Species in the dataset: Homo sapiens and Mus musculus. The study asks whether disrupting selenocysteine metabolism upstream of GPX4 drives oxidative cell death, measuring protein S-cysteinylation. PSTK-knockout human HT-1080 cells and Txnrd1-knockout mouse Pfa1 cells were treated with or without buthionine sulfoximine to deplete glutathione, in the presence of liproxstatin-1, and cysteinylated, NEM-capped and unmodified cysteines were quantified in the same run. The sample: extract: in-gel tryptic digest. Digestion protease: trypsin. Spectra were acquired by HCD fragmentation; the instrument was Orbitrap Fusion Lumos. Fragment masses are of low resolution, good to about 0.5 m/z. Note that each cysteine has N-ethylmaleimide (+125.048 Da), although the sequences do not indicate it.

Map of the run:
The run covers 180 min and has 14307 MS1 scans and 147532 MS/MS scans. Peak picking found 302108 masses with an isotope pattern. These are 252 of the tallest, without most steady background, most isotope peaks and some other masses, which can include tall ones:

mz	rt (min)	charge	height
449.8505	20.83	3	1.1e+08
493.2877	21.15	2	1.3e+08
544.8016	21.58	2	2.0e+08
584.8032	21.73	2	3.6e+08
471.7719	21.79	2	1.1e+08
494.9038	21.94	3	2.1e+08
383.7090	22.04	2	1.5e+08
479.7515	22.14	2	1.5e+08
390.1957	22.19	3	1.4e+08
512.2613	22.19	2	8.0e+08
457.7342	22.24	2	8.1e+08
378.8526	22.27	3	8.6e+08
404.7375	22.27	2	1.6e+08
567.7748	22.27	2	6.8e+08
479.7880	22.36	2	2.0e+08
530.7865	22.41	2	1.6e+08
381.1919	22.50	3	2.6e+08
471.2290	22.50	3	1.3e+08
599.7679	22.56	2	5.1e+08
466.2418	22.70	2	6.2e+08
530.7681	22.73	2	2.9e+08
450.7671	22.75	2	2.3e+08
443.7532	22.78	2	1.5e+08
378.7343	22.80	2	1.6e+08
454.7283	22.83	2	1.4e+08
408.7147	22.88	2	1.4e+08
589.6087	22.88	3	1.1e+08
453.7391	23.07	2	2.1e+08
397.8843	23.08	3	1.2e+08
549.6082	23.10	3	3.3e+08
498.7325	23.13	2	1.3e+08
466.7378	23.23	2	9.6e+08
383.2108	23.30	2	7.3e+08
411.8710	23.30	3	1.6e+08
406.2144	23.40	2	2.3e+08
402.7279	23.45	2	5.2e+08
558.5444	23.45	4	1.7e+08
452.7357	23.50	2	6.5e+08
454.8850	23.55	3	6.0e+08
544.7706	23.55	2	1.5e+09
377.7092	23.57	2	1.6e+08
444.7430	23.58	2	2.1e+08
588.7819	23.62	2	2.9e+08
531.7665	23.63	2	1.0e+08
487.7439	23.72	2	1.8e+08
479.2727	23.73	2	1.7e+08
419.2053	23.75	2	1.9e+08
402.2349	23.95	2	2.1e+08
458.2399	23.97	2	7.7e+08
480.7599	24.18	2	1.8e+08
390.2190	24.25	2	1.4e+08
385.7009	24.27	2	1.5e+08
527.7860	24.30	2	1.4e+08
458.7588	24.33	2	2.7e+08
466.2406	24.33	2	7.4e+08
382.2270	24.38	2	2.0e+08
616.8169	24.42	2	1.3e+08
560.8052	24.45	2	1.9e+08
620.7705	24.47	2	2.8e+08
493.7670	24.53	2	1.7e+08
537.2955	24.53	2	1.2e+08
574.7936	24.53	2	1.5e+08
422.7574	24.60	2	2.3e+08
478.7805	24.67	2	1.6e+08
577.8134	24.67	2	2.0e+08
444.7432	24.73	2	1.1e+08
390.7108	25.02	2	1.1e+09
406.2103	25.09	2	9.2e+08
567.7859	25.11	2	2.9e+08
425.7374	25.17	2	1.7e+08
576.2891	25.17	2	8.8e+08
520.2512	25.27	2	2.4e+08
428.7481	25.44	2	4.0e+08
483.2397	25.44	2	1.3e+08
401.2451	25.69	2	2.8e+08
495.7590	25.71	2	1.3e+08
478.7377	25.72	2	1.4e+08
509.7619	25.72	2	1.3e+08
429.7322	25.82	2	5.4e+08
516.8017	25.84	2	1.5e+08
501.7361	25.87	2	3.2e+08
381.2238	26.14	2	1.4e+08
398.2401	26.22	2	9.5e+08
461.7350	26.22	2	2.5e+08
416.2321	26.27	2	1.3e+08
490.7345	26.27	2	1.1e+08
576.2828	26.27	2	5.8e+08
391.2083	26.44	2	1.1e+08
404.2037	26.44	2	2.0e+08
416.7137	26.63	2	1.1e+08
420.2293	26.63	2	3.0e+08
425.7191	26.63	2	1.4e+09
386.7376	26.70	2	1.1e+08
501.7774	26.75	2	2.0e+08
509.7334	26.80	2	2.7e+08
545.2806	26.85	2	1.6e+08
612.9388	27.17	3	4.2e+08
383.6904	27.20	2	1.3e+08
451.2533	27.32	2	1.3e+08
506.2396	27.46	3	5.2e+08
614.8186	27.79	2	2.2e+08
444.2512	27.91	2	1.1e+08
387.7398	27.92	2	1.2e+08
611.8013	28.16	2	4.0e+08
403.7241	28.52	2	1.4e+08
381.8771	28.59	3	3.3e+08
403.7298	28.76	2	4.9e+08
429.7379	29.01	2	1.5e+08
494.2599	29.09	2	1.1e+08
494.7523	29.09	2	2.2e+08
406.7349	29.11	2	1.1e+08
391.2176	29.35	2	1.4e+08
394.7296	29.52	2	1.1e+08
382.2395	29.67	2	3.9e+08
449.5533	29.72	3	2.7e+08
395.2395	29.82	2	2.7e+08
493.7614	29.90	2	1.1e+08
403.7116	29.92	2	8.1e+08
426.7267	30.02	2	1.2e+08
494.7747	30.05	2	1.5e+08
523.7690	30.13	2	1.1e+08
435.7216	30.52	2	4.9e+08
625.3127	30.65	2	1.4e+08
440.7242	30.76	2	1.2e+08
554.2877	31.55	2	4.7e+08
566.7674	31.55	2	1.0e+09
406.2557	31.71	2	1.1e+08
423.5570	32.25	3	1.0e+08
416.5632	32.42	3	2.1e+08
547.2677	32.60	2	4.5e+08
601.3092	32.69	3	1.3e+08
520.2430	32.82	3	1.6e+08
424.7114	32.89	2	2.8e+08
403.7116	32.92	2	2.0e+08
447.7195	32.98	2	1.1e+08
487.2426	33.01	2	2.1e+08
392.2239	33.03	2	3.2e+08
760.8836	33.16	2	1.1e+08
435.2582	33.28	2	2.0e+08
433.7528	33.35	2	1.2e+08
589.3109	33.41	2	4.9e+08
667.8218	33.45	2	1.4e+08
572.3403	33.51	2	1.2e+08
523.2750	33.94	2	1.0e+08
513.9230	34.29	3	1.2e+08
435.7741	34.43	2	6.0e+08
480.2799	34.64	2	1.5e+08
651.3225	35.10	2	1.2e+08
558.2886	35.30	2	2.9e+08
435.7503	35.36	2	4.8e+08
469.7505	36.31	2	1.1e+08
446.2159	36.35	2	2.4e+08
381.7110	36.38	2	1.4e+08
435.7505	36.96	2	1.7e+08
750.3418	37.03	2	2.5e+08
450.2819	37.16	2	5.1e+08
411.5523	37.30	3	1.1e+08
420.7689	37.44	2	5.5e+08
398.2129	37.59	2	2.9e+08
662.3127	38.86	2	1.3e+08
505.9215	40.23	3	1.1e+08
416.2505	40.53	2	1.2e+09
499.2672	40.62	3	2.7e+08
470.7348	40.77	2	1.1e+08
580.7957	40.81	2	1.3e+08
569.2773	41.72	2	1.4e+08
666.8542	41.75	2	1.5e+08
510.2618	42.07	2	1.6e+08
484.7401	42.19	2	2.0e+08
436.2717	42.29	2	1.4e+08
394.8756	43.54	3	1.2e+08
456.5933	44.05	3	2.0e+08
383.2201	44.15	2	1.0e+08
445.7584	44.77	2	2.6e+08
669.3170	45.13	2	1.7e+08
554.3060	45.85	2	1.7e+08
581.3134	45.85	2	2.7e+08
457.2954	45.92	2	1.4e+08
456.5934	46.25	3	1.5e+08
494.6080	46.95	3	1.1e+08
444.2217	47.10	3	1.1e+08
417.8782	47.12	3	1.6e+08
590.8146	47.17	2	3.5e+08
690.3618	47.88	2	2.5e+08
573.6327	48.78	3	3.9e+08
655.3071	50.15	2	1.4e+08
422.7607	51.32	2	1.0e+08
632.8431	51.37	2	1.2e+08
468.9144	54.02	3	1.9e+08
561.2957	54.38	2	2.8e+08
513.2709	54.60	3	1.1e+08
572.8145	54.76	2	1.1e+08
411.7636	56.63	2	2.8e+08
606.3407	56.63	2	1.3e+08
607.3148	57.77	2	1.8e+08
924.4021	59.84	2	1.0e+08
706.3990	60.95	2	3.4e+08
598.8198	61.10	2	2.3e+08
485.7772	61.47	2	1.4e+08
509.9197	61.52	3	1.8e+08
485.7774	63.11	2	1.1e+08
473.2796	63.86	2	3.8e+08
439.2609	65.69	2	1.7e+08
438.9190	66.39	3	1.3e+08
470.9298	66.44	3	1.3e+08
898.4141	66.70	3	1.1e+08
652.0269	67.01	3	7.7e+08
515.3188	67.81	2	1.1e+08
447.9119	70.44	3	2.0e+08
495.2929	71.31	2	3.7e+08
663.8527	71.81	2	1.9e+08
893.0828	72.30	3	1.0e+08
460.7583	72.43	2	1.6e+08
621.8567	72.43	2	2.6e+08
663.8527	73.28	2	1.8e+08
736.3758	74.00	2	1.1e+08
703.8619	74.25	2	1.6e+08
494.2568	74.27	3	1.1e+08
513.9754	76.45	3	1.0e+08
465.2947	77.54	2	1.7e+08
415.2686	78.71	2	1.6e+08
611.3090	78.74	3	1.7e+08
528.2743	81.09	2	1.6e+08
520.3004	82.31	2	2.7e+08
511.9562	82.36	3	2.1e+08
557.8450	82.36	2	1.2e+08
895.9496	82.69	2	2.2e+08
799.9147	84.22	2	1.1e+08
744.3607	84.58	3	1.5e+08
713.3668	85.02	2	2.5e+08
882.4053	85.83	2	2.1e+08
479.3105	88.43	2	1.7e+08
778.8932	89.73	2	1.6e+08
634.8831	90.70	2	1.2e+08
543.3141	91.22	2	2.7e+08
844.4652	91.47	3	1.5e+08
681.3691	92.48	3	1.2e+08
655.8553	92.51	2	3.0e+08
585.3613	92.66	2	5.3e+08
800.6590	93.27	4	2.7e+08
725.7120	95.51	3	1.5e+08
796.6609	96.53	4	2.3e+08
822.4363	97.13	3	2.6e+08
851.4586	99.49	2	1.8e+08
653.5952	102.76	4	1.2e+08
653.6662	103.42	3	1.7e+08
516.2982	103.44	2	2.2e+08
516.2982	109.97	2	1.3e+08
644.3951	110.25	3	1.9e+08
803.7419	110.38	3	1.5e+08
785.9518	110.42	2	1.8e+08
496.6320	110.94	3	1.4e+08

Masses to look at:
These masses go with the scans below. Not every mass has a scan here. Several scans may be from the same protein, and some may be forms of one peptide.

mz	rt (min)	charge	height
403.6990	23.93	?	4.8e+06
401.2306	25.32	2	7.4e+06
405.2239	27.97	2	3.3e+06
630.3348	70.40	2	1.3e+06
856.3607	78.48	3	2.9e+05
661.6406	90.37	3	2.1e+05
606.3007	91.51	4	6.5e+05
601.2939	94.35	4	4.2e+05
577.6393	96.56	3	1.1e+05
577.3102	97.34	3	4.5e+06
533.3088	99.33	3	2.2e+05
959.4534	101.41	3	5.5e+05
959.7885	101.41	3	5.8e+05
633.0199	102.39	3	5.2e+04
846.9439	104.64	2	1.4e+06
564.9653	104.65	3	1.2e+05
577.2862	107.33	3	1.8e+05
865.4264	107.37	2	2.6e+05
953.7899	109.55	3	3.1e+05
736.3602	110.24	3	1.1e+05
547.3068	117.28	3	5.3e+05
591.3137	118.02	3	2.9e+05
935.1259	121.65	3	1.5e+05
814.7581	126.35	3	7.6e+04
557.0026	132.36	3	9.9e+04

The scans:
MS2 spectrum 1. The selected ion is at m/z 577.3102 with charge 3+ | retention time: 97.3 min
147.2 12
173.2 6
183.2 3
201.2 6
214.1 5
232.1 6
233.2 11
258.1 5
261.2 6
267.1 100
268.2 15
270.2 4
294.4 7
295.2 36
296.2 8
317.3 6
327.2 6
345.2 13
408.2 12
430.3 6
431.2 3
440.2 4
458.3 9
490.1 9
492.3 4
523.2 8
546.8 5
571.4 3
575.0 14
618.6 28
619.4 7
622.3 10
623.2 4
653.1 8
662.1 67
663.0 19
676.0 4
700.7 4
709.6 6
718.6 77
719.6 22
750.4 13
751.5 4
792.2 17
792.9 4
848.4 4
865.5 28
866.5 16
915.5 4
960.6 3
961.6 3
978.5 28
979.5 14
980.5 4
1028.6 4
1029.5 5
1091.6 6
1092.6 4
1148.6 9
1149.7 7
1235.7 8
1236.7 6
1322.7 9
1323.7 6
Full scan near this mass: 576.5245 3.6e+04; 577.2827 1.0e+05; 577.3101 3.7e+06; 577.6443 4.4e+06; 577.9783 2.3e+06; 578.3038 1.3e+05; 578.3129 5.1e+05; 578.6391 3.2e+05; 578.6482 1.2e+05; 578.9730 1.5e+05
Candidates:
  FFLSSGLIDKVDNFK (99%)
From: Transmembrane protein 43 (TMEM43, Q9BTV4, Homo sapiens)
Peak assignments: 147.2 = y1 | 523.2 = y4 | 622.3 = y5 | 750.4 = y6 | 978.5 = y8 | 490.1 = y8^2 | 1091.6 = y9 | 1148.6 = y10 | 575.0 = y10^2 | 1235.7 = y11 | 618.6 = y11^2 | 718.6 = y13^2 | 792.2 = y14^2 | 295.2 = b2 | 980.5 = b9 | 848.4 = y7-17 | 960.6 = y8-18 | 267.1 = a2 | 408.2 = y3 or b3 | 653.1 = b12-18^2 or y12-18^2 | 662.1 = y12^2 or b12^2 | 865.5 = y7 or b8 | 1322.7 = y12 or b12 | 623.2 = y5 13C | 751.5 = y6 13C | 979.5 = y8 13C | 1092.6 = y9 13C | 1149.7 = y10 13C | 1236.7 = y11 13C

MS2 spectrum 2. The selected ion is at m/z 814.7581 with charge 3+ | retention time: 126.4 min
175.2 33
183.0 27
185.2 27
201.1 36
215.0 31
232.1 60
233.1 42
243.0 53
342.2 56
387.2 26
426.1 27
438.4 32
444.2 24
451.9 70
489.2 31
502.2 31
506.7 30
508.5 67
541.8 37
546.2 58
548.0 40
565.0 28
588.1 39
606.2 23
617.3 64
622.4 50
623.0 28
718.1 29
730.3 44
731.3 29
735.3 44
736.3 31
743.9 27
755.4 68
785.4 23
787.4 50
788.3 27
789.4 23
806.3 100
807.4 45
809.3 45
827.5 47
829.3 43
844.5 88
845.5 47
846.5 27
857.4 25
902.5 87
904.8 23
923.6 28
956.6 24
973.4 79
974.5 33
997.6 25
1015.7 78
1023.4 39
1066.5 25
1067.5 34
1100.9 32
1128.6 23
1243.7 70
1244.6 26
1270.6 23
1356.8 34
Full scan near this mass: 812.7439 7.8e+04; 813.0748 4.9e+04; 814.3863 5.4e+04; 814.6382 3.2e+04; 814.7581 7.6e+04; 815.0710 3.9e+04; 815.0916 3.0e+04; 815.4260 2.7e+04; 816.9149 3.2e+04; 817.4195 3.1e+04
Candidates:
  RTDEPGVFILDLLEGGLAAQDGR (99%)
From: Ligand of Numb protein X 2 (LNX2, Q8N448, Homo sapiens)
Peak assignments: 175.2 = y1 | 232.1 = y2 | 546.2 = y5 | 617.3 = y6 | 730.3 = y7 | 787.4 = y8 | 973.4 = y10 | 502.2 = b4 | 755.4 = b7 | 902.5 = b8 | 451.9 = b8^2 | 1015.7 = b9 | 508.5 = b9^2 | 1128.6 = b10 | 565.0 = b10^2 | 1243.7 = b11 | 622.4 = b11^2 | 1356.8 = b12 | 735.3 = b13^2 | 857.4 = b16^2 | 997.6 = b9-18 | 844.5 = y9 or y16^2 | 788.3 = y8 13C | 974.5 = y10 13C | 1244.6 = b11 13C

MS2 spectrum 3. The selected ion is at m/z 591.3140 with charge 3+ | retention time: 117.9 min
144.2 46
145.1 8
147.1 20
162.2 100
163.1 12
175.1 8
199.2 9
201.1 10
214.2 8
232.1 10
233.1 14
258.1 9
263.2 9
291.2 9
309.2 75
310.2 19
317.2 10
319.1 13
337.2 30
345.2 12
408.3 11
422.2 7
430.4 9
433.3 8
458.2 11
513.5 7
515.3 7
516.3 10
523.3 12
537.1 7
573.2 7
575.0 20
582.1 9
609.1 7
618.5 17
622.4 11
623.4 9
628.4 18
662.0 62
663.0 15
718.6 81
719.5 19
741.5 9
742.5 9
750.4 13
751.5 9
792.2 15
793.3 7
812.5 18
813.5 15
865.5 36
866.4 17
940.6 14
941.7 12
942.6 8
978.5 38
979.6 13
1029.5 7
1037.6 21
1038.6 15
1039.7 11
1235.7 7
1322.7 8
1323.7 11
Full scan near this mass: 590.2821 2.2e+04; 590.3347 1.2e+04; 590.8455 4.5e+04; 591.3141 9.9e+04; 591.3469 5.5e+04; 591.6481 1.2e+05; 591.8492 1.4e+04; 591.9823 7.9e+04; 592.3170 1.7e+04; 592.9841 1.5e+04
Against scan 1, the neutral mass is about 42.01 Da heavier. The peaks in common include scan 1's y5, y6, y8, y10^2, y11, y11^2, y13^2 and y14^2. Moved by the same mass: that scan's b2 to 337.2.
Candidates:
  (+42.01)-FFLSSGLIDKVDNFK (75%)
  anything else (25%)
From: Transmembrane protein 43 (TMEM43, Q9BTV4, Homo sapiens), if the peptide is right
Peak assignments: 147.1 = y1 | 408.3 = y3 | 523.3 = y4 | 622.4 = y5 | 750.4 = y6 | 865.5 = y7 | 433.3 = y7^2 | 978.5 = y8 | 575.0 = y10^2 | 1235.7 = y11 | 618.5 = y11^2 | 1322.7 = y12 | 662.0 = y12^2 | 718.6 = y13^2 | 792.2 = y14^2 | 337.2 = b2 | 537.1 = b4 | 319.1 = b2-18 | 162.2 = a1 | 309.2 = a2 | 422.2 = a3 | 866.4 = y7 13C | 979.6 = y8 13C

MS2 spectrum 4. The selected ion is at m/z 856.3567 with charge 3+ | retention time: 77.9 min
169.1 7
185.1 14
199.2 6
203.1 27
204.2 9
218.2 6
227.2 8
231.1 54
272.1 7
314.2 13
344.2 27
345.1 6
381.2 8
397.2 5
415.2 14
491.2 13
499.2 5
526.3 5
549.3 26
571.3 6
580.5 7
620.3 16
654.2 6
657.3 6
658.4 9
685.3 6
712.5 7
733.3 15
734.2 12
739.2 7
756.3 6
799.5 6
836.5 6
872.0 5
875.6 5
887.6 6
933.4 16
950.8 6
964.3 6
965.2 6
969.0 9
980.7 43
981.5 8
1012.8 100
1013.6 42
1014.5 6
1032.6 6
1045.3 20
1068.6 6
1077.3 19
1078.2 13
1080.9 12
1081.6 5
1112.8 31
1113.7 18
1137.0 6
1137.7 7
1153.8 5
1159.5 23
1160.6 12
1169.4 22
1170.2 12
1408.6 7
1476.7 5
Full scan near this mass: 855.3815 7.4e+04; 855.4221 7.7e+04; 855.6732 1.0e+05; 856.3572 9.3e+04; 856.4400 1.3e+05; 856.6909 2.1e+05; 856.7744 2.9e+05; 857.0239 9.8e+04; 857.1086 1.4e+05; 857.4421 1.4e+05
Candidates:
  APSENWAM(+15.99)EGGM(+15.99)DPESLLEGDDGK (90%)
From: DNA (cytosine-5)-methyltransferase 1 (DNMT1, P26358, Homo sapiens)
Peak assignments: 204.2 = y2 | 491.2 = y5 | 620.3 = y6 | 733.3 = y7 | 933.4 = y9 | 1159.5 = y11 | 169.1 = b2 | 499.2 = b5 | 685.3 = b6 | 756.3 = b7 | 1408.6 = b13 | 739.2 = b7-17 | 657.3 = a6 | 1160.6 = y11 13C

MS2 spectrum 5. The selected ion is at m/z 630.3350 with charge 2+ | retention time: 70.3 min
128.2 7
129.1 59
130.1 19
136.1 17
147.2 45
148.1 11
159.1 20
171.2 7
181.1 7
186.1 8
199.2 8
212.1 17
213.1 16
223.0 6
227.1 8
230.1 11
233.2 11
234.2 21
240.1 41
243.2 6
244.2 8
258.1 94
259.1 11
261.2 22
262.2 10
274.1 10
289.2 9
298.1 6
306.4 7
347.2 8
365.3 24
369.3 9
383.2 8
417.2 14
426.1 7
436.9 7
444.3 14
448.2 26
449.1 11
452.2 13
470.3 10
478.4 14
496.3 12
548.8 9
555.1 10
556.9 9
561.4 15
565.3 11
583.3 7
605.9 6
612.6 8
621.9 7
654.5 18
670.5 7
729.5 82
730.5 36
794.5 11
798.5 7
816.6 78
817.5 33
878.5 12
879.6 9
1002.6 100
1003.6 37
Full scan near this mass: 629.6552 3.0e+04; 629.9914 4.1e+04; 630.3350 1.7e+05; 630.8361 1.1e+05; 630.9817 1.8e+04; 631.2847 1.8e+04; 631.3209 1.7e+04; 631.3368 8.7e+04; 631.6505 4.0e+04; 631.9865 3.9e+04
Candidates:
  (+42.01)-SQWSPALTISK (80%)
  anything else (20%)
From: Ubiquitin-conjugating enzyme E2 D2 (UBE2D2, P62837, Homo sapiens) (or a close relative), if the peptide is right
Peak assignments: 147.2 = y1 | 234.2 = y2 | 347.2 = y3 | 448.2 = y4 | 561.4 = y5 | 729.5 = y7 | 365.3 = y7^2 | 816.6 = y8 | 1002.6 = y9 | 258.1 = b2 | 444.3 = b3 | 129.1 = y1-18 | 798.5 = y8-18 | 240.1 = b2-18 | 426.1 = b3-18 | 794.5 = b7-18 | 230.1 = a2 | 159.1 = Imm-W | 449.1 = y4 13C | 730.5 = y7 13C | 817.5 = y8 13C | 1003.6 = y9 13C

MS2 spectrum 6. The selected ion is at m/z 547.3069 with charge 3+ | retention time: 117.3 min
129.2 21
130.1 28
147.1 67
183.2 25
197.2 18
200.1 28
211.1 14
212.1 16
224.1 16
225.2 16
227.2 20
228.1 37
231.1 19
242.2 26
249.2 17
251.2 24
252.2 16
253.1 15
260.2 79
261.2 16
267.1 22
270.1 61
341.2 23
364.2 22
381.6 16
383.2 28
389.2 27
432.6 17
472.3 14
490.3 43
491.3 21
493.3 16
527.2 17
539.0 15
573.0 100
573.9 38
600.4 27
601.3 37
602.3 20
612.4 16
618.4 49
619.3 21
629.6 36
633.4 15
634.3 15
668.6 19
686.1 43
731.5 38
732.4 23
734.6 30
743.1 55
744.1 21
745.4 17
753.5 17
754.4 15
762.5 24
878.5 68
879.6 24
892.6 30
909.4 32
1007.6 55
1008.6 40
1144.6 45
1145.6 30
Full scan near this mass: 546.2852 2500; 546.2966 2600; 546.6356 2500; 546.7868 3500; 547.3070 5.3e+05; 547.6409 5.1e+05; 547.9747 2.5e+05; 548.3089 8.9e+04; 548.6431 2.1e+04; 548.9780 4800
Candidates:
  (+42.01)-LNLLHEFLQTEIK (45%)
  anything else (55%)
From: DNA (cytosine-5)-methyltransferase 1 (DNMT1, P26358, Homo sapiens), if the peptide is right
Peak assignments: 147.1 = y1 | 260.2 = y2 | 389.2 = y3 | 490.3 = y4 | 618.4 = y5 | 731.5 = y6 | 878.5 = y7 | 1007.6 = y8 | 1144.6 = y9 | 573.0 = y9^2 | 629.6 = y10^2 | 686.1 = y11^2 | 743.1 = y12^2 | 270.1 = b2 | 383.2 = b3 | 633.4 = b5 | 762.5 = b6 | 909.4 = b7 | 130.1 = y1-17 | 472.3 = y4-18 | 600.4 = y5-18 | 601.3 = y5-17 | 745.4 = b6-17 | 242.2 = a2 or y2-18 | 619.3 = y5 13C | 732.4 = y6 13C | 879.6 = y7 13C | 1008.6 = y8 13C | 1145.6 = y9 13C

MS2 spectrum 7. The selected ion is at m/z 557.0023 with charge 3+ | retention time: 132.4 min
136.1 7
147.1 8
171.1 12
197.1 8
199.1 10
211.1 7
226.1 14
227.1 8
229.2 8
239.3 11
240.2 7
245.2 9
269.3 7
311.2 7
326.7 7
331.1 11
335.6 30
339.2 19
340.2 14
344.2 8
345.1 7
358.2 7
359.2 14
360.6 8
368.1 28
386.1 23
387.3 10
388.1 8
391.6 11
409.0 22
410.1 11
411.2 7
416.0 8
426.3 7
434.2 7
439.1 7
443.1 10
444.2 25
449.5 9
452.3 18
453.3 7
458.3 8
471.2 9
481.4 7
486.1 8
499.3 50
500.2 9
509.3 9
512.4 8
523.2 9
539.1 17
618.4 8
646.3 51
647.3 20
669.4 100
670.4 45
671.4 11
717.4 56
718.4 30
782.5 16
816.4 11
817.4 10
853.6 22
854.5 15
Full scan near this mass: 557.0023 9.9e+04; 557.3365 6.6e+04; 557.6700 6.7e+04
Candidates:
  (+42.01)-ITELFAVALPQLLAK (90%)
From: Cohesin subunit SA-2 (STAG2, Q8N3U4, Homo sapiens)
Peak assignments: 147.1 = y1 | 669.4 = y6 | 782.5 = y7 | 391.6 = y7^2 | 853.6 = y8 | 512.4 = y10^2 | 386.1 = b3 | 499.3 = b4 | 646.3 = b5 | 717.4 = b6 | 816.4 = b7 | 409.0 = b7^2 | 426.3 = y4-18 | 229.2 = a2 | 358.2 = a3 | 471.2 = a4 | 444.2 = y4 or b8^2 | 500.2 = b4 13C | 647.3 = b5 13C | 670.4 = y6 13C | 718.4 = b6 13C | 854.5 = y8 13C

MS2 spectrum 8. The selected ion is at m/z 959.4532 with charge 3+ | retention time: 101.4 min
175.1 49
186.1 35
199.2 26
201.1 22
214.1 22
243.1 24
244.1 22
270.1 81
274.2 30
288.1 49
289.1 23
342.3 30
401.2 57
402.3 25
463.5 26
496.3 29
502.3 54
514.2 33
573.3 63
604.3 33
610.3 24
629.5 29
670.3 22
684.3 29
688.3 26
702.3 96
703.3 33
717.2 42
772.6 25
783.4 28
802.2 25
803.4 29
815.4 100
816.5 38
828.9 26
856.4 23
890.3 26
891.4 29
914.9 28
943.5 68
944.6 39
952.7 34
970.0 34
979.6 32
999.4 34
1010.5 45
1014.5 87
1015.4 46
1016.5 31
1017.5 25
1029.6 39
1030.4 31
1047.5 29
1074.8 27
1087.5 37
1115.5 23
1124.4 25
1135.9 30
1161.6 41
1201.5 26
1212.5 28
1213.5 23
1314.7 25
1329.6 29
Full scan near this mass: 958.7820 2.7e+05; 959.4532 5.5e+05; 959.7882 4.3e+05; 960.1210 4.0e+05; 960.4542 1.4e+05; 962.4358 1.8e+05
Candidates:
  SSILLDVKPWDDETDM(+15.99)AQLEACVR as its M+1 isotope (99%)
From: Elongation factor 1-delta (EEF1D, P29692, Homo sapiens)
Peak assignments: 175.1 = y1 | 274.2 = y2 | 502.3 = y3 | 573.3 = y4 | 702.3 = y5 | 815.4 = y6 | 943.5 = y7 | 1014.5 = y8 | 1161.6 = y9 | 1010.5 = y16^2 | 1074.8 = y17^2 | 1124.4 = y18^2 | 288.1 = b3 | 401.2 = b4 | 201.1 = b4^2 | 514.2 = b5 | 629.5 = b6 | 856.4 = b8 | 1087.5 = b19^2 | 684.3 = y5-18 | 496.3 = b5-18 | 703.3 = y5 13C | 816.5 = y6 13C | 944.6 = y7 13C | 1015.4 = y8 13C

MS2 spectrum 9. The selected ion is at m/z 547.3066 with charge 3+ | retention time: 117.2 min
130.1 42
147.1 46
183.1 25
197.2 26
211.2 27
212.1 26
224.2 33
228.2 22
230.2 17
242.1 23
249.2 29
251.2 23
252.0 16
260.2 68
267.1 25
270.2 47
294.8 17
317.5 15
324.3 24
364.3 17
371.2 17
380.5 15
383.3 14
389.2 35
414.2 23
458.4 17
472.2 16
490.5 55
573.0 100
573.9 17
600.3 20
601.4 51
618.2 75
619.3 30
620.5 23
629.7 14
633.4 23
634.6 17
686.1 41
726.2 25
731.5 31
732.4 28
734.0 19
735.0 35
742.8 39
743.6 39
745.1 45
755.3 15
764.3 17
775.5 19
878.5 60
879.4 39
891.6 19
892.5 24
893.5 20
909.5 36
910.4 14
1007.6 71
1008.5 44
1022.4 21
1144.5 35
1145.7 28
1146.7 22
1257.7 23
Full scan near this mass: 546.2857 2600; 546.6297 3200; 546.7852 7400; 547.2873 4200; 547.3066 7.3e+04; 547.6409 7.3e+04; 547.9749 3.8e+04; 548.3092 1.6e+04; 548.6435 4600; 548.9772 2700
Candidates:
  (+42.01)-LNLLHEFLQTEIK (80%)
  anything else (20%)
From: DNA (cytosine-5)-methyltransferase 1 (DNMT1, P26358, Homo sapiens), if the peptide is right
Peak assignments: 147.1 = y1 | 260.2 = y2 | 389.2 = y3 | 490.5 = y4 | 618.2 = y5 | 731.5 = y6 | 878.5 = y7 | 1007.6 = y8 | 1144.5 = y9 | 573.0 = y9^2 | 1257.7 = y10 | 629.7 = y10^2 | 686.1 = y11^2 | 742.8 = y12^2 | 270.2 = b2 | 383.3 = b3 | 633.4 = b5 | 317.5 = b5^2 | 909.5 = b7 | 371.2 = y3-18 | 600.3 = y5-18 | 734.0 = y12-18^2 | 242.1 = a2 | 619.3 = y5 13C | 879.4 = y7 13C | 910.4 = b7 13C | 1008.5 = y8 13C

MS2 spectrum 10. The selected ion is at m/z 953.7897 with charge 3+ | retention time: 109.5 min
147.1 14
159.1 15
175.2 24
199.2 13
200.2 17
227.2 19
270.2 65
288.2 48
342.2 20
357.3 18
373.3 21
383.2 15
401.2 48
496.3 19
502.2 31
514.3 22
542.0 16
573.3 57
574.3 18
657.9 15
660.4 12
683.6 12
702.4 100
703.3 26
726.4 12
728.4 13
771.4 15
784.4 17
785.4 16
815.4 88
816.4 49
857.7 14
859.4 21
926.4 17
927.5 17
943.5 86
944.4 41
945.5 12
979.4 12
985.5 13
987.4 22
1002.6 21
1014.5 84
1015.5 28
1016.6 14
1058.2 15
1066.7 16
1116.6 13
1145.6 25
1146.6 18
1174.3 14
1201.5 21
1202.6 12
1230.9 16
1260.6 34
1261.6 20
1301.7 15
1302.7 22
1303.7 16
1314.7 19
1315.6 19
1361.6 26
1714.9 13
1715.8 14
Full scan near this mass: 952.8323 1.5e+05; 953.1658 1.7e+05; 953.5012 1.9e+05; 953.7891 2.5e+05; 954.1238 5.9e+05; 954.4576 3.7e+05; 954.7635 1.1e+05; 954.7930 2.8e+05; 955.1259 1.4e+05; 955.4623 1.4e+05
Candidates:
  SSILLDVKPWDDETDMAQLEACVR (99%)
From: Elongation factor 1-delta (EEF1D, P29692, Homo sapiens)
Peak assignments: 175.2 = y1 | 502.2 = y3 | 573.3 = y4 | 702.4 = y5 | 815.4 = y6 | 943.5 = y7 | 1014.5 = y8 | 1145.6 = y9 | 1260.6 = y10 | 1361.6 = y11 | 1002.6 = y16^2 | 1066.7 = y17^2 | 288.2 = b3 | 401.2 = b4 | 514.3 = b5 | 728.4 = b7 | 1714.9 = b15 | 926.4 = y7-17 | 270.2 = b3-18 | 383.2 = b4-18 | 496.3 = b5-18 | 147.1 = a2 | 373.3 = a4 | 159.1 = Imm-W | 574.3 = y4 13C | 703.3 = y5 13C | 816.4 = y6 13C | 944.4 = y7 13C | 1015.5 = y8 13C | 1146.6 = y9 13C | 1261.6 = y10 13C | 1715.8 = b15 13C

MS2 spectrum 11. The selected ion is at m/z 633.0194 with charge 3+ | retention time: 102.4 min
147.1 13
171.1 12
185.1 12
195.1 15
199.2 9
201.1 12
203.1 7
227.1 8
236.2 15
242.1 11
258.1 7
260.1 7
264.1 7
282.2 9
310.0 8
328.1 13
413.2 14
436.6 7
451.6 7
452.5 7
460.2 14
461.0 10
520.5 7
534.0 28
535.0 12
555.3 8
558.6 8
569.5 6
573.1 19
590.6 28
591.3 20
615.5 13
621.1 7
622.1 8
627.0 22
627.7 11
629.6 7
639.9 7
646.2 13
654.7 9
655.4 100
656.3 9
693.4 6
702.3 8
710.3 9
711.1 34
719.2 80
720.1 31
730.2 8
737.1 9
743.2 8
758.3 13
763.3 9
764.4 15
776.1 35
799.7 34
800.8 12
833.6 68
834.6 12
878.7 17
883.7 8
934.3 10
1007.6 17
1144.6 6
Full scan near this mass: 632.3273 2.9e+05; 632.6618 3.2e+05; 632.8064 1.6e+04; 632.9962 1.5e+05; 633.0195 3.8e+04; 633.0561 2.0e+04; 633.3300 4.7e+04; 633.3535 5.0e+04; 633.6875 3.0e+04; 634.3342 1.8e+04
Candidates:
  (+42.01)-EKLNLLHEFLQTEIK (75%)
  EK(+42.01)LNLLHEFLQTEIK (10%)
  anything else (15%)
Same sequence; the site is what is uncertain.
From: DNA (cytosine-5)-methyltransferase 1 (DNMT1, P26358, Homo sapiens)
Peak assignments for the leading candidate: 147.1 = y1 | 260.1 = y2 | 878.7 = y7 | 1007.6 = y8 | 1144.6 = y9 | 573.1 = y9^2 | 629.6 = y10^2 | 743.2 = y12^2 | 799.7 = y13^2 | 413.2 = b3 | 264.1 = b4^2 | 282.2 = b2-18

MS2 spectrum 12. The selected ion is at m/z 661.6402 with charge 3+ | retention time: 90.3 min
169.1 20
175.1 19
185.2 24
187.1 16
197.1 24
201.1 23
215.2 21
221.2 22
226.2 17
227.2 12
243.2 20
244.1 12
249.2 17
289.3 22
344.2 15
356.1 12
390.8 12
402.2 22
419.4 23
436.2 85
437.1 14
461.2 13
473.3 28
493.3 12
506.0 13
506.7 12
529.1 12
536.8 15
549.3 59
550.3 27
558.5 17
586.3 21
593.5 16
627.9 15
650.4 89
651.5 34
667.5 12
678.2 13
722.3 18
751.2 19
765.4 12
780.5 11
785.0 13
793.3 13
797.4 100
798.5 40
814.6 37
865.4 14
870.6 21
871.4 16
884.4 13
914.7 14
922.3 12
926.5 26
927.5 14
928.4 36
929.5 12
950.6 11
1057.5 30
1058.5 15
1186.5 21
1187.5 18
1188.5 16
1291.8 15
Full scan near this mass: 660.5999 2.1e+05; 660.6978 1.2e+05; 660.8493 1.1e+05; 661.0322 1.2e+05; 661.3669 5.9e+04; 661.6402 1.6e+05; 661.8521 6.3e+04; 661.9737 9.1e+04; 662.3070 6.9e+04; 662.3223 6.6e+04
Candidates:
  TYHALCNEEFTIFNR (99%)
From: Cohesin subunit SA-2 (STAG2, Q8N3U4, Homo sapiens)
Peak assignments: 175.1 = y1 | 289.3 = y2 | 436.2 = y3 | 549.3 = y4 | 650.4 = y5 | 797.4 = y6 | 926.5 = y7 | 402.2 = b3 | 473.3 = b4 | 586.3 = b5 | 814.6 = b6 | 928.4 = b7 | 1057.5 = b8 | 529.1 = b8^2 | 1186.5 = b9 | 667.5 = b10^2 | 780.5 = y6-17 | 765.4 = b12-18^2 | 437.1 = y3 13C | 550.3 = y4 13C | 651.5 = y5 13C | 798.5 = y6 13C | 927.5 = y7 13C | 929.5 = b7 13C | 1058.5 = b8 13C | 1187.5 = b9 13C

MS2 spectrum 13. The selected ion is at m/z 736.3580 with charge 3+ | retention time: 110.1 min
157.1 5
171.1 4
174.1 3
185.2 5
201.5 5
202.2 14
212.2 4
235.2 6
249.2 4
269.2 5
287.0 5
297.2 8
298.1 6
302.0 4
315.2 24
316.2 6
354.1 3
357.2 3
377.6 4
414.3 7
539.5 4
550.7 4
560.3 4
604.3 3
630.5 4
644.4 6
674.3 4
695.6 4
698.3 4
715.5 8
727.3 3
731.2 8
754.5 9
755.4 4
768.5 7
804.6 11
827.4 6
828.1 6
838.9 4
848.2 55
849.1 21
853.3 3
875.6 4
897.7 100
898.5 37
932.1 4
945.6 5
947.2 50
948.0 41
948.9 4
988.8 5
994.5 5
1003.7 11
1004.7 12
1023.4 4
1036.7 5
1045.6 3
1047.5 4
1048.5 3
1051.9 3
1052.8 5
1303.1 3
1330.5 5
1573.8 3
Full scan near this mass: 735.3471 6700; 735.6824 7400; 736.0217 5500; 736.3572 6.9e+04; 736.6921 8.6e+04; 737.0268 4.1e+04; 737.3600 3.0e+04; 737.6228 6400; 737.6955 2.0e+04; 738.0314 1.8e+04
Candidates:
  NSLVVSFLSYCDYYRPR (99%)
From: DNA (cytosine-5)-methyltransferase 1 (DNMT1, P26358, Homo sapiens)
Peak assignments: 754.5 = y5 | 674.3 = y9^2 | 731.2 = y10^2 | 804.6 = y11^2 | 848.2 = y12^2 | 897.7 = y13^2 | 947.2 = y14^2 | 1003.7 = y15^2 | 202.2 = b2 | 315.2 = b3 | 414.3 = b4 | 727.3 = b12^2 | 157.1 = y1-18 | 838.9 = y12-18^2 | 994.5 = y15-18^2 | 185.2 = b2-17 | 297.2 = b3-18 | 174.1 = a2 | 755.4 = y5 13C

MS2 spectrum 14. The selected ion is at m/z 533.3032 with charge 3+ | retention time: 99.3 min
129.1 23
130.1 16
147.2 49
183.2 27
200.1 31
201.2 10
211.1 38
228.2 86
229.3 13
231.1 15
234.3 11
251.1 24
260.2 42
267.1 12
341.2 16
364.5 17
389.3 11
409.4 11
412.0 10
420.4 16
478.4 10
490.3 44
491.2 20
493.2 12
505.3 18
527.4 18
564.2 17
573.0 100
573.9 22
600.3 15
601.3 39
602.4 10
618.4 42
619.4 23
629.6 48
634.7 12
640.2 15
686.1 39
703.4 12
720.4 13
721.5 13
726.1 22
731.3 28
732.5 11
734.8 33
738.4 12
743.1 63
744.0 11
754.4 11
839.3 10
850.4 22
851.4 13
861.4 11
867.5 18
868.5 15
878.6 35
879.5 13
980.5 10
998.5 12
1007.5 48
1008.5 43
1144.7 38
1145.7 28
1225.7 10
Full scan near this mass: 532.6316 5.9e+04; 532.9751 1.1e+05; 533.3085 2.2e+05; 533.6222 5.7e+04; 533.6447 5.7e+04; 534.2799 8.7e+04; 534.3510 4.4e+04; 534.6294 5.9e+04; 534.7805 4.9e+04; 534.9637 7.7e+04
Candidates:
  LNLLHEFLQTEIK (99%)
From: DNA (cytosine-5)-methyltransferase 1 (DNMT1, P26358, Homo sapiens)
Peak assignments: 147.2 = y1 | 260.2 = y2 | 389.3 = y3 | 490.3 = y4 | 618.4 = y5 | 731.3 = y6 | 878.6 = y7 | 1007.5 = y8 | 1144.7 = y9 | 573.0 = y9^2 | 629.6 = y10^2 | 686.1 = y11^2 | 743.1 = y12^2 | 228.2 = b2 | 341.2 = b3 | 720.4 = b6 | 867.5 = b7 | 980.5 = b8 | 601.3 = y5-17 | 211.1 = b2-17 | 703.4 = b6-17 | 200.1 = a2 | 527.4 = precursor-18^3 | 491.2 = y4 13C | 602.4 = y5-17 13C | 732.5 = y6 13C | 879.5 = y7 13C | 1145.7 = y9 13C

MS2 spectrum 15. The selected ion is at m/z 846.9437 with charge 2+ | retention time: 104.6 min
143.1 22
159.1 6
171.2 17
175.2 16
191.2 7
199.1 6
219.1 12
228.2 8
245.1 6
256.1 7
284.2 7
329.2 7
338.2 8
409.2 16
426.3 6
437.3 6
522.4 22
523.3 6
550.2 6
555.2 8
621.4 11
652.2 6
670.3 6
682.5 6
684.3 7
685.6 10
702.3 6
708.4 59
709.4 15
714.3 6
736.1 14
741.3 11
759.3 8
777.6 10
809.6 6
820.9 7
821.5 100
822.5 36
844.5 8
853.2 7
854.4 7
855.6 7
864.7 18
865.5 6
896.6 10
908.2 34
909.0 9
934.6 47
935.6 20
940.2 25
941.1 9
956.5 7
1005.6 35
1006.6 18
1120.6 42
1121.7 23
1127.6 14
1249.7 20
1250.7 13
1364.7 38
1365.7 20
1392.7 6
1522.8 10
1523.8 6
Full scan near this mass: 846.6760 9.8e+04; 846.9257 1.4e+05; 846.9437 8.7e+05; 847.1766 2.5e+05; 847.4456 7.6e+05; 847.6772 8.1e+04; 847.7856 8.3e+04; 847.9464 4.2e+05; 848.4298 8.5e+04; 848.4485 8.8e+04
Candidates:
  GLGTDEDAIISVLAYR (99%)
From: Annexin A4 (ANXA4, P09525, Homo sapiens)
Peak assignments: 175.2 = y1 | 338.2 = y2 | 409.2 = y3 | 522.4 = y4 | 621.4 = y5 | 708.4 = y6 | 821.5 = y7 | 934.6 = y8 | 1005.6 = y9 | 1120.6 = y10 | 1249.7 = y11 | 1364.7 = y12 | 1522.8 = y14 | 171.2 = b2 | 228.2 = b3 | 329.2 = b4 | 759.3 = b8 | 809.6 = y15-18^2 | 426.3 = b5-18 | 555.2 = b6-18 | 670.3 = b7-18 | 741.3 = b8-18 | 854.4 = b9-18 | 143.1 = a2 | 844.5 = a9 | 523.3 = y4 13C | 709.4 = y6 13C | 822.5 = y7 13C | 935.6 = y8 13C | 1006.6 = y9 13C | 1121.7 = y10 13C | 1250.7 = y11 13C | 1365.7 = y12 13C | 1523.8 = y14 13C

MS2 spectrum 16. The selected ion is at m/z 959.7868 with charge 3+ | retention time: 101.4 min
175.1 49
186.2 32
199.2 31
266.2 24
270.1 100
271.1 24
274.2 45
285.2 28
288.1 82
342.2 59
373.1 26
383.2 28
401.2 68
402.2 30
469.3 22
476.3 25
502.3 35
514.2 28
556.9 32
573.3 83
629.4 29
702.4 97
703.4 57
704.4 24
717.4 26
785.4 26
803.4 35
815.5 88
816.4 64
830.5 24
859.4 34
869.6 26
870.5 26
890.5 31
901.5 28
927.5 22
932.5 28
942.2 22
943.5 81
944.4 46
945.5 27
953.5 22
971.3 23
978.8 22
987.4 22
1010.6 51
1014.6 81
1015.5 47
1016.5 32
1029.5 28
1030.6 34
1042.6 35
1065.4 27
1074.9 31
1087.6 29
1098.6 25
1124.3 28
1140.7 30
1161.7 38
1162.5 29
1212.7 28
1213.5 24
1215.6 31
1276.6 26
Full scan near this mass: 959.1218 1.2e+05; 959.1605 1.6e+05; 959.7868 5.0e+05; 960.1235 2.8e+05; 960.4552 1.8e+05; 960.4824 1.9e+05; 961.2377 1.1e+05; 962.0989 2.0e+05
Candidates:
  SSILLDVKPWDDETDM(+15.99)AQLEACVR as its M+2 isotope (85%)
  SSILLDVKPWDDETDM(+15.99)AQ(+0.98)LEACVR as its M+1 isotope (15%)
The 1 Da shift has two readings: isotope or deamidation.
From: Elongation factor 1-delta (EEF1D, P29692, Homo sapiens)
Peak assignments for the leading candidate: 274.2 = y2 | 502.3 = y3 | 573.3 = y4 | 702.4 = y5 | 815.5 = y6 | 943.5 = y7 | 1014.6 = y8 | 1161.7 = y9 | 1276.6 = y10 | 1010.6 = y16^2 | 1074.9 = y17^2 | 1124.3 = y18^2 | 901.5 = y22^3 | 288.1 = b3 | 401.2 = b4 | 514.2 = b5 | 629.4 = b6 | 1087.6 = b19^2 | 270.1 = b3-18 | 383.2 = b4-18 | 175.1 = y1 or b2 | 703.4 = y5 13C | 944.4 = y7 13C | 1015.5 = y8 13C | 1162.5 = y9 13C

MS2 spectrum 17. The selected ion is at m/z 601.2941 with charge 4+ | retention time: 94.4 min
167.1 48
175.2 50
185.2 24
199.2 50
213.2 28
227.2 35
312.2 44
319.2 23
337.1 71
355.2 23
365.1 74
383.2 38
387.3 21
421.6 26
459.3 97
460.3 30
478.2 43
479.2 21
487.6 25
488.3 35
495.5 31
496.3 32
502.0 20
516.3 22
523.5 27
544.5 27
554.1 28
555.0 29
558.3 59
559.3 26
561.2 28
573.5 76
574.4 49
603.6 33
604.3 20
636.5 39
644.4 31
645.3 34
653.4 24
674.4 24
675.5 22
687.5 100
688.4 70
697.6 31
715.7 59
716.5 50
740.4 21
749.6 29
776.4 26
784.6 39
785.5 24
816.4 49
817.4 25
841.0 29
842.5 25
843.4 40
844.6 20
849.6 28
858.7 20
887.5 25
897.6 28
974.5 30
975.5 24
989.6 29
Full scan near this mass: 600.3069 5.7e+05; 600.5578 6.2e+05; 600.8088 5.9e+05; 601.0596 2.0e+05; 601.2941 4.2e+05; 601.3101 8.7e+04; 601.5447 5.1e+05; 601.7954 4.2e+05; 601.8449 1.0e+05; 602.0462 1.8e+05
Candidates:
  SGDTLLLLHHGDFSAEEVFHR, carrying a sodium ion in place of a proton (+21.982 Da) at an undetermined site (90%)
From: Transmembrane protein 43 (TMEM43, Q9BTV4, Homo sapiens)
Peak assignments: 175.2 = y1 | 312.2 = y2 | 459.3 = y3 | 558.3 = y4 | 687.5 = y5 | 816.4 = y6 | 887.5 = y7 | 974.5 = y8 | 715.7 = y12^2 | 784.6 = y13^2 | 841.0 = y14^2 | 897.6 = y15^2 | 636.5 = y16^3 | 383.2 = b4 | 496.3 = b5 | 858.7 = b16^2 | 365.1 = b4-18 | 749.6 = b14-18^2 | 849.6 = b16-18^2 | 355.2 = a4 | 561.2 = y14^3 or y9^2 | 460.3 = y3 13C | 559.3 = y4 13C | 817.4 = y6 13C | 975.5 = y8 13C

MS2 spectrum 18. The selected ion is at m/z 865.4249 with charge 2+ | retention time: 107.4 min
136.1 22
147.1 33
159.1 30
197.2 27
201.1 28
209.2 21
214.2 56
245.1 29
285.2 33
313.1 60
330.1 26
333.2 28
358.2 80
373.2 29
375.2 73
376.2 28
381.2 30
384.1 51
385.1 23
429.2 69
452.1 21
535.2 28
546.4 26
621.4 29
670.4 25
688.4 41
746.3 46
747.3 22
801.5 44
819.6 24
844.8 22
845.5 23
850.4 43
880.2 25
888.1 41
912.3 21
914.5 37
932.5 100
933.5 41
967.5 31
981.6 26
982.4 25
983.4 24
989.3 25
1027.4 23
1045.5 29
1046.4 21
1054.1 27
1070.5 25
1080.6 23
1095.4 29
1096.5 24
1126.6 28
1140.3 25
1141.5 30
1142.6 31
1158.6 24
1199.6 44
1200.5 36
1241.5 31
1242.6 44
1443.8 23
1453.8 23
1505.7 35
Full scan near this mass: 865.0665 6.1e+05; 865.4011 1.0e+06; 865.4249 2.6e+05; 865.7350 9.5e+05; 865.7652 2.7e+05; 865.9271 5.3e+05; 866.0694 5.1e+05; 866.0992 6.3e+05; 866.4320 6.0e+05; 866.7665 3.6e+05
Candidates:
  GAGTDEGCLIEILASR (90%)
From: Annexin A4 (ANXA4, P09525, Homo sapiens)
Peak assignments: 333.2 = y3 | 688.4 = y6 | 801.5 = y7 | 914.5 = y8 | 1142.6 = y9 | 1199.6 = y10 | 1443.8 = y12 | 245.1 = y2-17 | 429.2 = y4-17 | 670.4 = y6-18 | 384.1 = b5-18 | 1200.5 = y10 13C

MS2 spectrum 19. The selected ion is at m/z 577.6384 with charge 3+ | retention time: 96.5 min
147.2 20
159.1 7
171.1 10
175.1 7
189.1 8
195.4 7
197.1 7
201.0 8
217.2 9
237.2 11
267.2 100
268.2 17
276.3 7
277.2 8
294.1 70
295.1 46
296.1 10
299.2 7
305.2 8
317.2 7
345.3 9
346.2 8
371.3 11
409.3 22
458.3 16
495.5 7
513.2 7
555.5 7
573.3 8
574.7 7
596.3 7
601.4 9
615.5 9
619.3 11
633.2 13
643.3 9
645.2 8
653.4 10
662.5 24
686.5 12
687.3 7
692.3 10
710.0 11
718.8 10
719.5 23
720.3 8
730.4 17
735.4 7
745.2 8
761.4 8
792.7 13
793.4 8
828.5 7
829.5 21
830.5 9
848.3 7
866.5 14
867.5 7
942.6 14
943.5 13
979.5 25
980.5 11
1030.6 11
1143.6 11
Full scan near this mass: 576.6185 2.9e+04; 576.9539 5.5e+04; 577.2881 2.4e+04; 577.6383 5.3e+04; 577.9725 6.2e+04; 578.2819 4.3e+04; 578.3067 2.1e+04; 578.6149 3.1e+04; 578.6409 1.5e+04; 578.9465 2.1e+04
Candidates:
  FFLSSGLIDKVDN(+0.98)FK (99%)
From: Transmembrane protein 43 (TMEM43, Q9BTV4, Homo sapiens)
Peak assignments: 147.2 = y1 | 294.1 = y2 | 409.3 = y3 | 866.5 = y7 | 979.5 = y8 | 619.3 = y11^2 | 662.5 = y12^2 | 792.7 = y14^2 | 719.5 = b13^2 | 793.4 = b14^2 | 276.3 = y2-18 | 710.0 = y13-18^2 | 267.2 = a2 | 867.5 = y7 13C

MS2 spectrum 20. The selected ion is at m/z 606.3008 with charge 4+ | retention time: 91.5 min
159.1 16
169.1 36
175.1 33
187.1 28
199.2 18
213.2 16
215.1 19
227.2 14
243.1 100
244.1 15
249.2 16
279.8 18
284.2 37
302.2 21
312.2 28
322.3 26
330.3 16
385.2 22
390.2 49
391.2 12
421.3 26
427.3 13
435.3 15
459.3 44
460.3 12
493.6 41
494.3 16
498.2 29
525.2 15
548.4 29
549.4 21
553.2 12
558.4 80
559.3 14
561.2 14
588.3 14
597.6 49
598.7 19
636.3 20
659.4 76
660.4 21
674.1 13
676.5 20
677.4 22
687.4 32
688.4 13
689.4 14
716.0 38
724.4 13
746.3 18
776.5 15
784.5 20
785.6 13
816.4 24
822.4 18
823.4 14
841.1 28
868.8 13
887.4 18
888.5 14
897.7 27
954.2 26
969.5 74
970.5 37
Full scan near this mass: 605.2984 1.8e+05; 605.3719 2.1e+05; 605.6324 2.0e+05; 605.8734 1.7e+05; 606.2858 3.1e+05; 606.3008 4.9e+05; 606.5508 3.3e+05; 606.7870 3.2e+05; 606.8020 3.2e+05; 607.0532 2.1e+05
Compared with scan 17, the neutral mass is about 20.03 Da heavier. Recurring here: that scan's y4, y5, y6, y7, y12^2, y13^2, y14^2 and y15^2.
Candidates:
  (+42.01)-SGDTLLLLHHGDFSAEEVFHR (75%)
  anything else (25%)
From: Transmembrane protein 43 (TMEM43, Q9BTV4, Homo sapiens), if the peptide is right
Peak assignments: 175.1 = y1 | 312.2 = y2 | 459.3 = y3 | 558.4 = y4 | 279.8 = y4^2 | 687.4 = y5 | 816.4 = y6 | 887.4 = y7 | 716.0 = y12^2 | 784.5 = y13^2 | 841.1 = y14^2 | 897.7 = y15^2 | 954.2 = y16^2 | 187.1 = b2 | 302.2 = b3 | 169.1 = b2-18 | 385.2 = b4-18 | 498.2 = b5-18 | 724.4 = b7-18 | 159.1 = a2 | 460.3 = y3 13C | 559.3 = y4 13C | 688.4 = y5 13C

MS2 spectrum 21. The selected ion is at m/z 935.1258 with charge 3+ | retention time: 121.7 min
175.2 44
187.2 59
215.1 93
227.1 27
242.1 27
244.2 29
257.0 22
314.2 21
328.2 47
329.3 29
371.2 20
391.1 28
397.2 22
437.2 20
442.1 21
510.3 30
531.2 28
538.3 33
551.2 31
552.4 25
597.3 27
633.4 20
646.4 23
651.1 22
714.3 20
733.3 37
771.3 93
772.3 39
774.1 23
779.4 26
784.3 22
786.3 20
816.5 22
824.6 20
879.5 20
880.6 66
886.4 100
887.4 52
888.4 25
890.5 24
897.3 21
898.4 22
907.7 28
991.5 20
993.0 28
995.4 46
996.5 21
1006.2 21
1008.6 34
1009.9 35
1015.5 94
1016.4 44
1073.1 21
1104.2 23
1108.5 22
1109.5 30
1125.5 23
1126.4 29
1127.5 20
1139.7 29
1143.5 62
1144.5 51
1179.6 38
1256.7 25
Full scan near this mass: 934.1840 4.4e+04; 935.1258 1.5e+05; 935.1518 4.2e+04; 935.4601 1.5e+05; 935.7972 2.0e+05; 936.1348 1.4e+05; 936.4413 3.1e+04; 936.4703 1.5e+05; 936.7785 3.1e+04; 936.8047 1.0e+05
Candidates:
  TLILSLQQLFNEM(+15.99)IQEN(+0.98)GYNFDR (95%)
From: Cohesin subunit SA-2 (STAG2, Q8N3U4, Homo sapiens)
Peak assignments: 175.2 = y1 | 437.2 = y3 | 551.2 = y4 | 714.3 = y5 | 771.3 = y6 | 886.4 = y7 | 1015.5 = y8 | 1143.5 = y9 | 1256.7 = y10 | 897.3 = y14^2 | 215.1 = b2 | 328.2 = b3 | 1125.5 = y9-18 | 1126.4 = y9-17 | 1073.1 = y17-18^2 | 510.3 = b5-18 | 879.5 = b8-18 | 1139.7 = b10-18 | 187.2 = a2 | 772.3 = y6 13C | 887.4 = y7 13C | 1016.4 = y8 13C | 1127.5 = y9-17 13C | 1144.5 = y9 13C

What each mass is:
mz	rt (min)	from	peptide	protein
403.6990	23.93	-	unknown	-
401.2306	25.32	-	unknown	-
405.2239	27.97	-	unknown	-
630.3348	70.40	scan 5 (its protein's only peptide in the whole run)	(+42.01)-SQWSPALTISK (uncertain)	UBE2D2 (or a close relative), if the peptide is right (rests on one peptide)
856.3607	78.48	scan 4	APSENWAM(+15.99)EGGM(+15.99)DPESLLEGDDGK	DNMT1
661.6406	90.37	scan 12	TYHALCNEEFTIFNR	STAG2
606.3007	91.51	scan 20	(+42.01)-SGDTLLLLHHGDFSAEEVFHR (uncertain)	TMEM43, if the peptide is right
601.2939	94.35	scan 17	SGDTLLLLHHGDFSAEEVFHR with a sodium ion in place of a proton (+21.982 Da); the site is not settled	TMEM43
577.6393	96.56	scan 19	FFLSSGLIDKVDN(+0.98)FK	TMEM43
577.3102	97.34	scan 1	FFLSSGLIDKVDNFK	TMEM43
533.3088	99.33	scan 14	LNLLHEFLQTEIK	DNMT1
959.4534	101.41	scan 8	SSILLDVKPWDDETDM(+15.99)AQLEACVR as its M+1 isotope	EEF1D
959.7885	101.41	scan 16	SSILLDVKPWDDETDM(+15.99)AQLEACVR as its M+2 isotope	EEF1D
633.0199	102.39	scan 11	(+42.01)-EKLNLLHEFLQTEIK (site uncertain)	DNMT1
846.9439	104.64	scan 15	GLGTDEDAIISVLAYR	ANXA4
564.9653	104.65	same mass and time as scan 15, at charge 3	GLGTDEDAIISVLAYR	ANXA4
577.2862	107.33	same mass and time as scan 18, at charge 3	GAGTDEGCLIEILASR	ANXA4
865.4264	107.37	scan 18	GAGTDEGCLIEILASR	ANXA4
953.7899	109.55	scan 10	SSILLDVKPWDDETDMAQLEACVR	EEF1D
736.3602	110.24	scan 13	NSLVVSFLSYCDYYRPR	DNMT1
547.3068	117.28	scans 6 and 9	(+42.01)-LNLLHEFLQTEIK (uncertain)	DNMT1, if the peptide is right
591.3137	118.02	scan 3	(+42.01)-FFLSSGLIDKVDNFK (uncertain)	TMEM43, if the peptide is right
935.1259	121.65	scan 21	TLILSLQQLFNEM(+15.99)IQEN(+0.98)GYNFDR	STAG2
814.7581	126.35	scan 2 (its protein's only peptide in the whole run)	RTDEPGVFILDLLEGGLAAQDGR	LNX2 (rests on one peptide)
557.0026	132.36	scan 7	(+42.01)-ITELFAVALPQLLAK	STAG2

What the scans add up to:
- Scans 1, 17 and 19: 2 peptides of Transmembrane protein 43 (TMEM43, Q9BTV4, Homo sapiens). These scans cover residues 190-204 and 279-299 of its 400 residues. Scans 3 and 20 may belong here too.
- Scans 4, 11, 13 and 14: 4 peptides of DNA (cytosine-5)-methyltransferase 1 (DNMT1, P26358, Homo sapiens). These scans cover residues 44-58, 838-861 and 1245-1261 of its 1616 residues. Scans 6 and 9 may belong here too.
- Scans 7, 12 and 21: 3 peptides of Cohesin subunit SA-2 (STAG2, Q8N3U4, Homo sapiens). These scans cover residues 563-577, 635-649 and 918-940 of its 1231 residues.
- Scans 15 and 18: 2 peptides of Annexin A4 (ANXA4, P09525, Homo sapiens). These scans cover residues 29-44 and 101-116 of its 319 residues.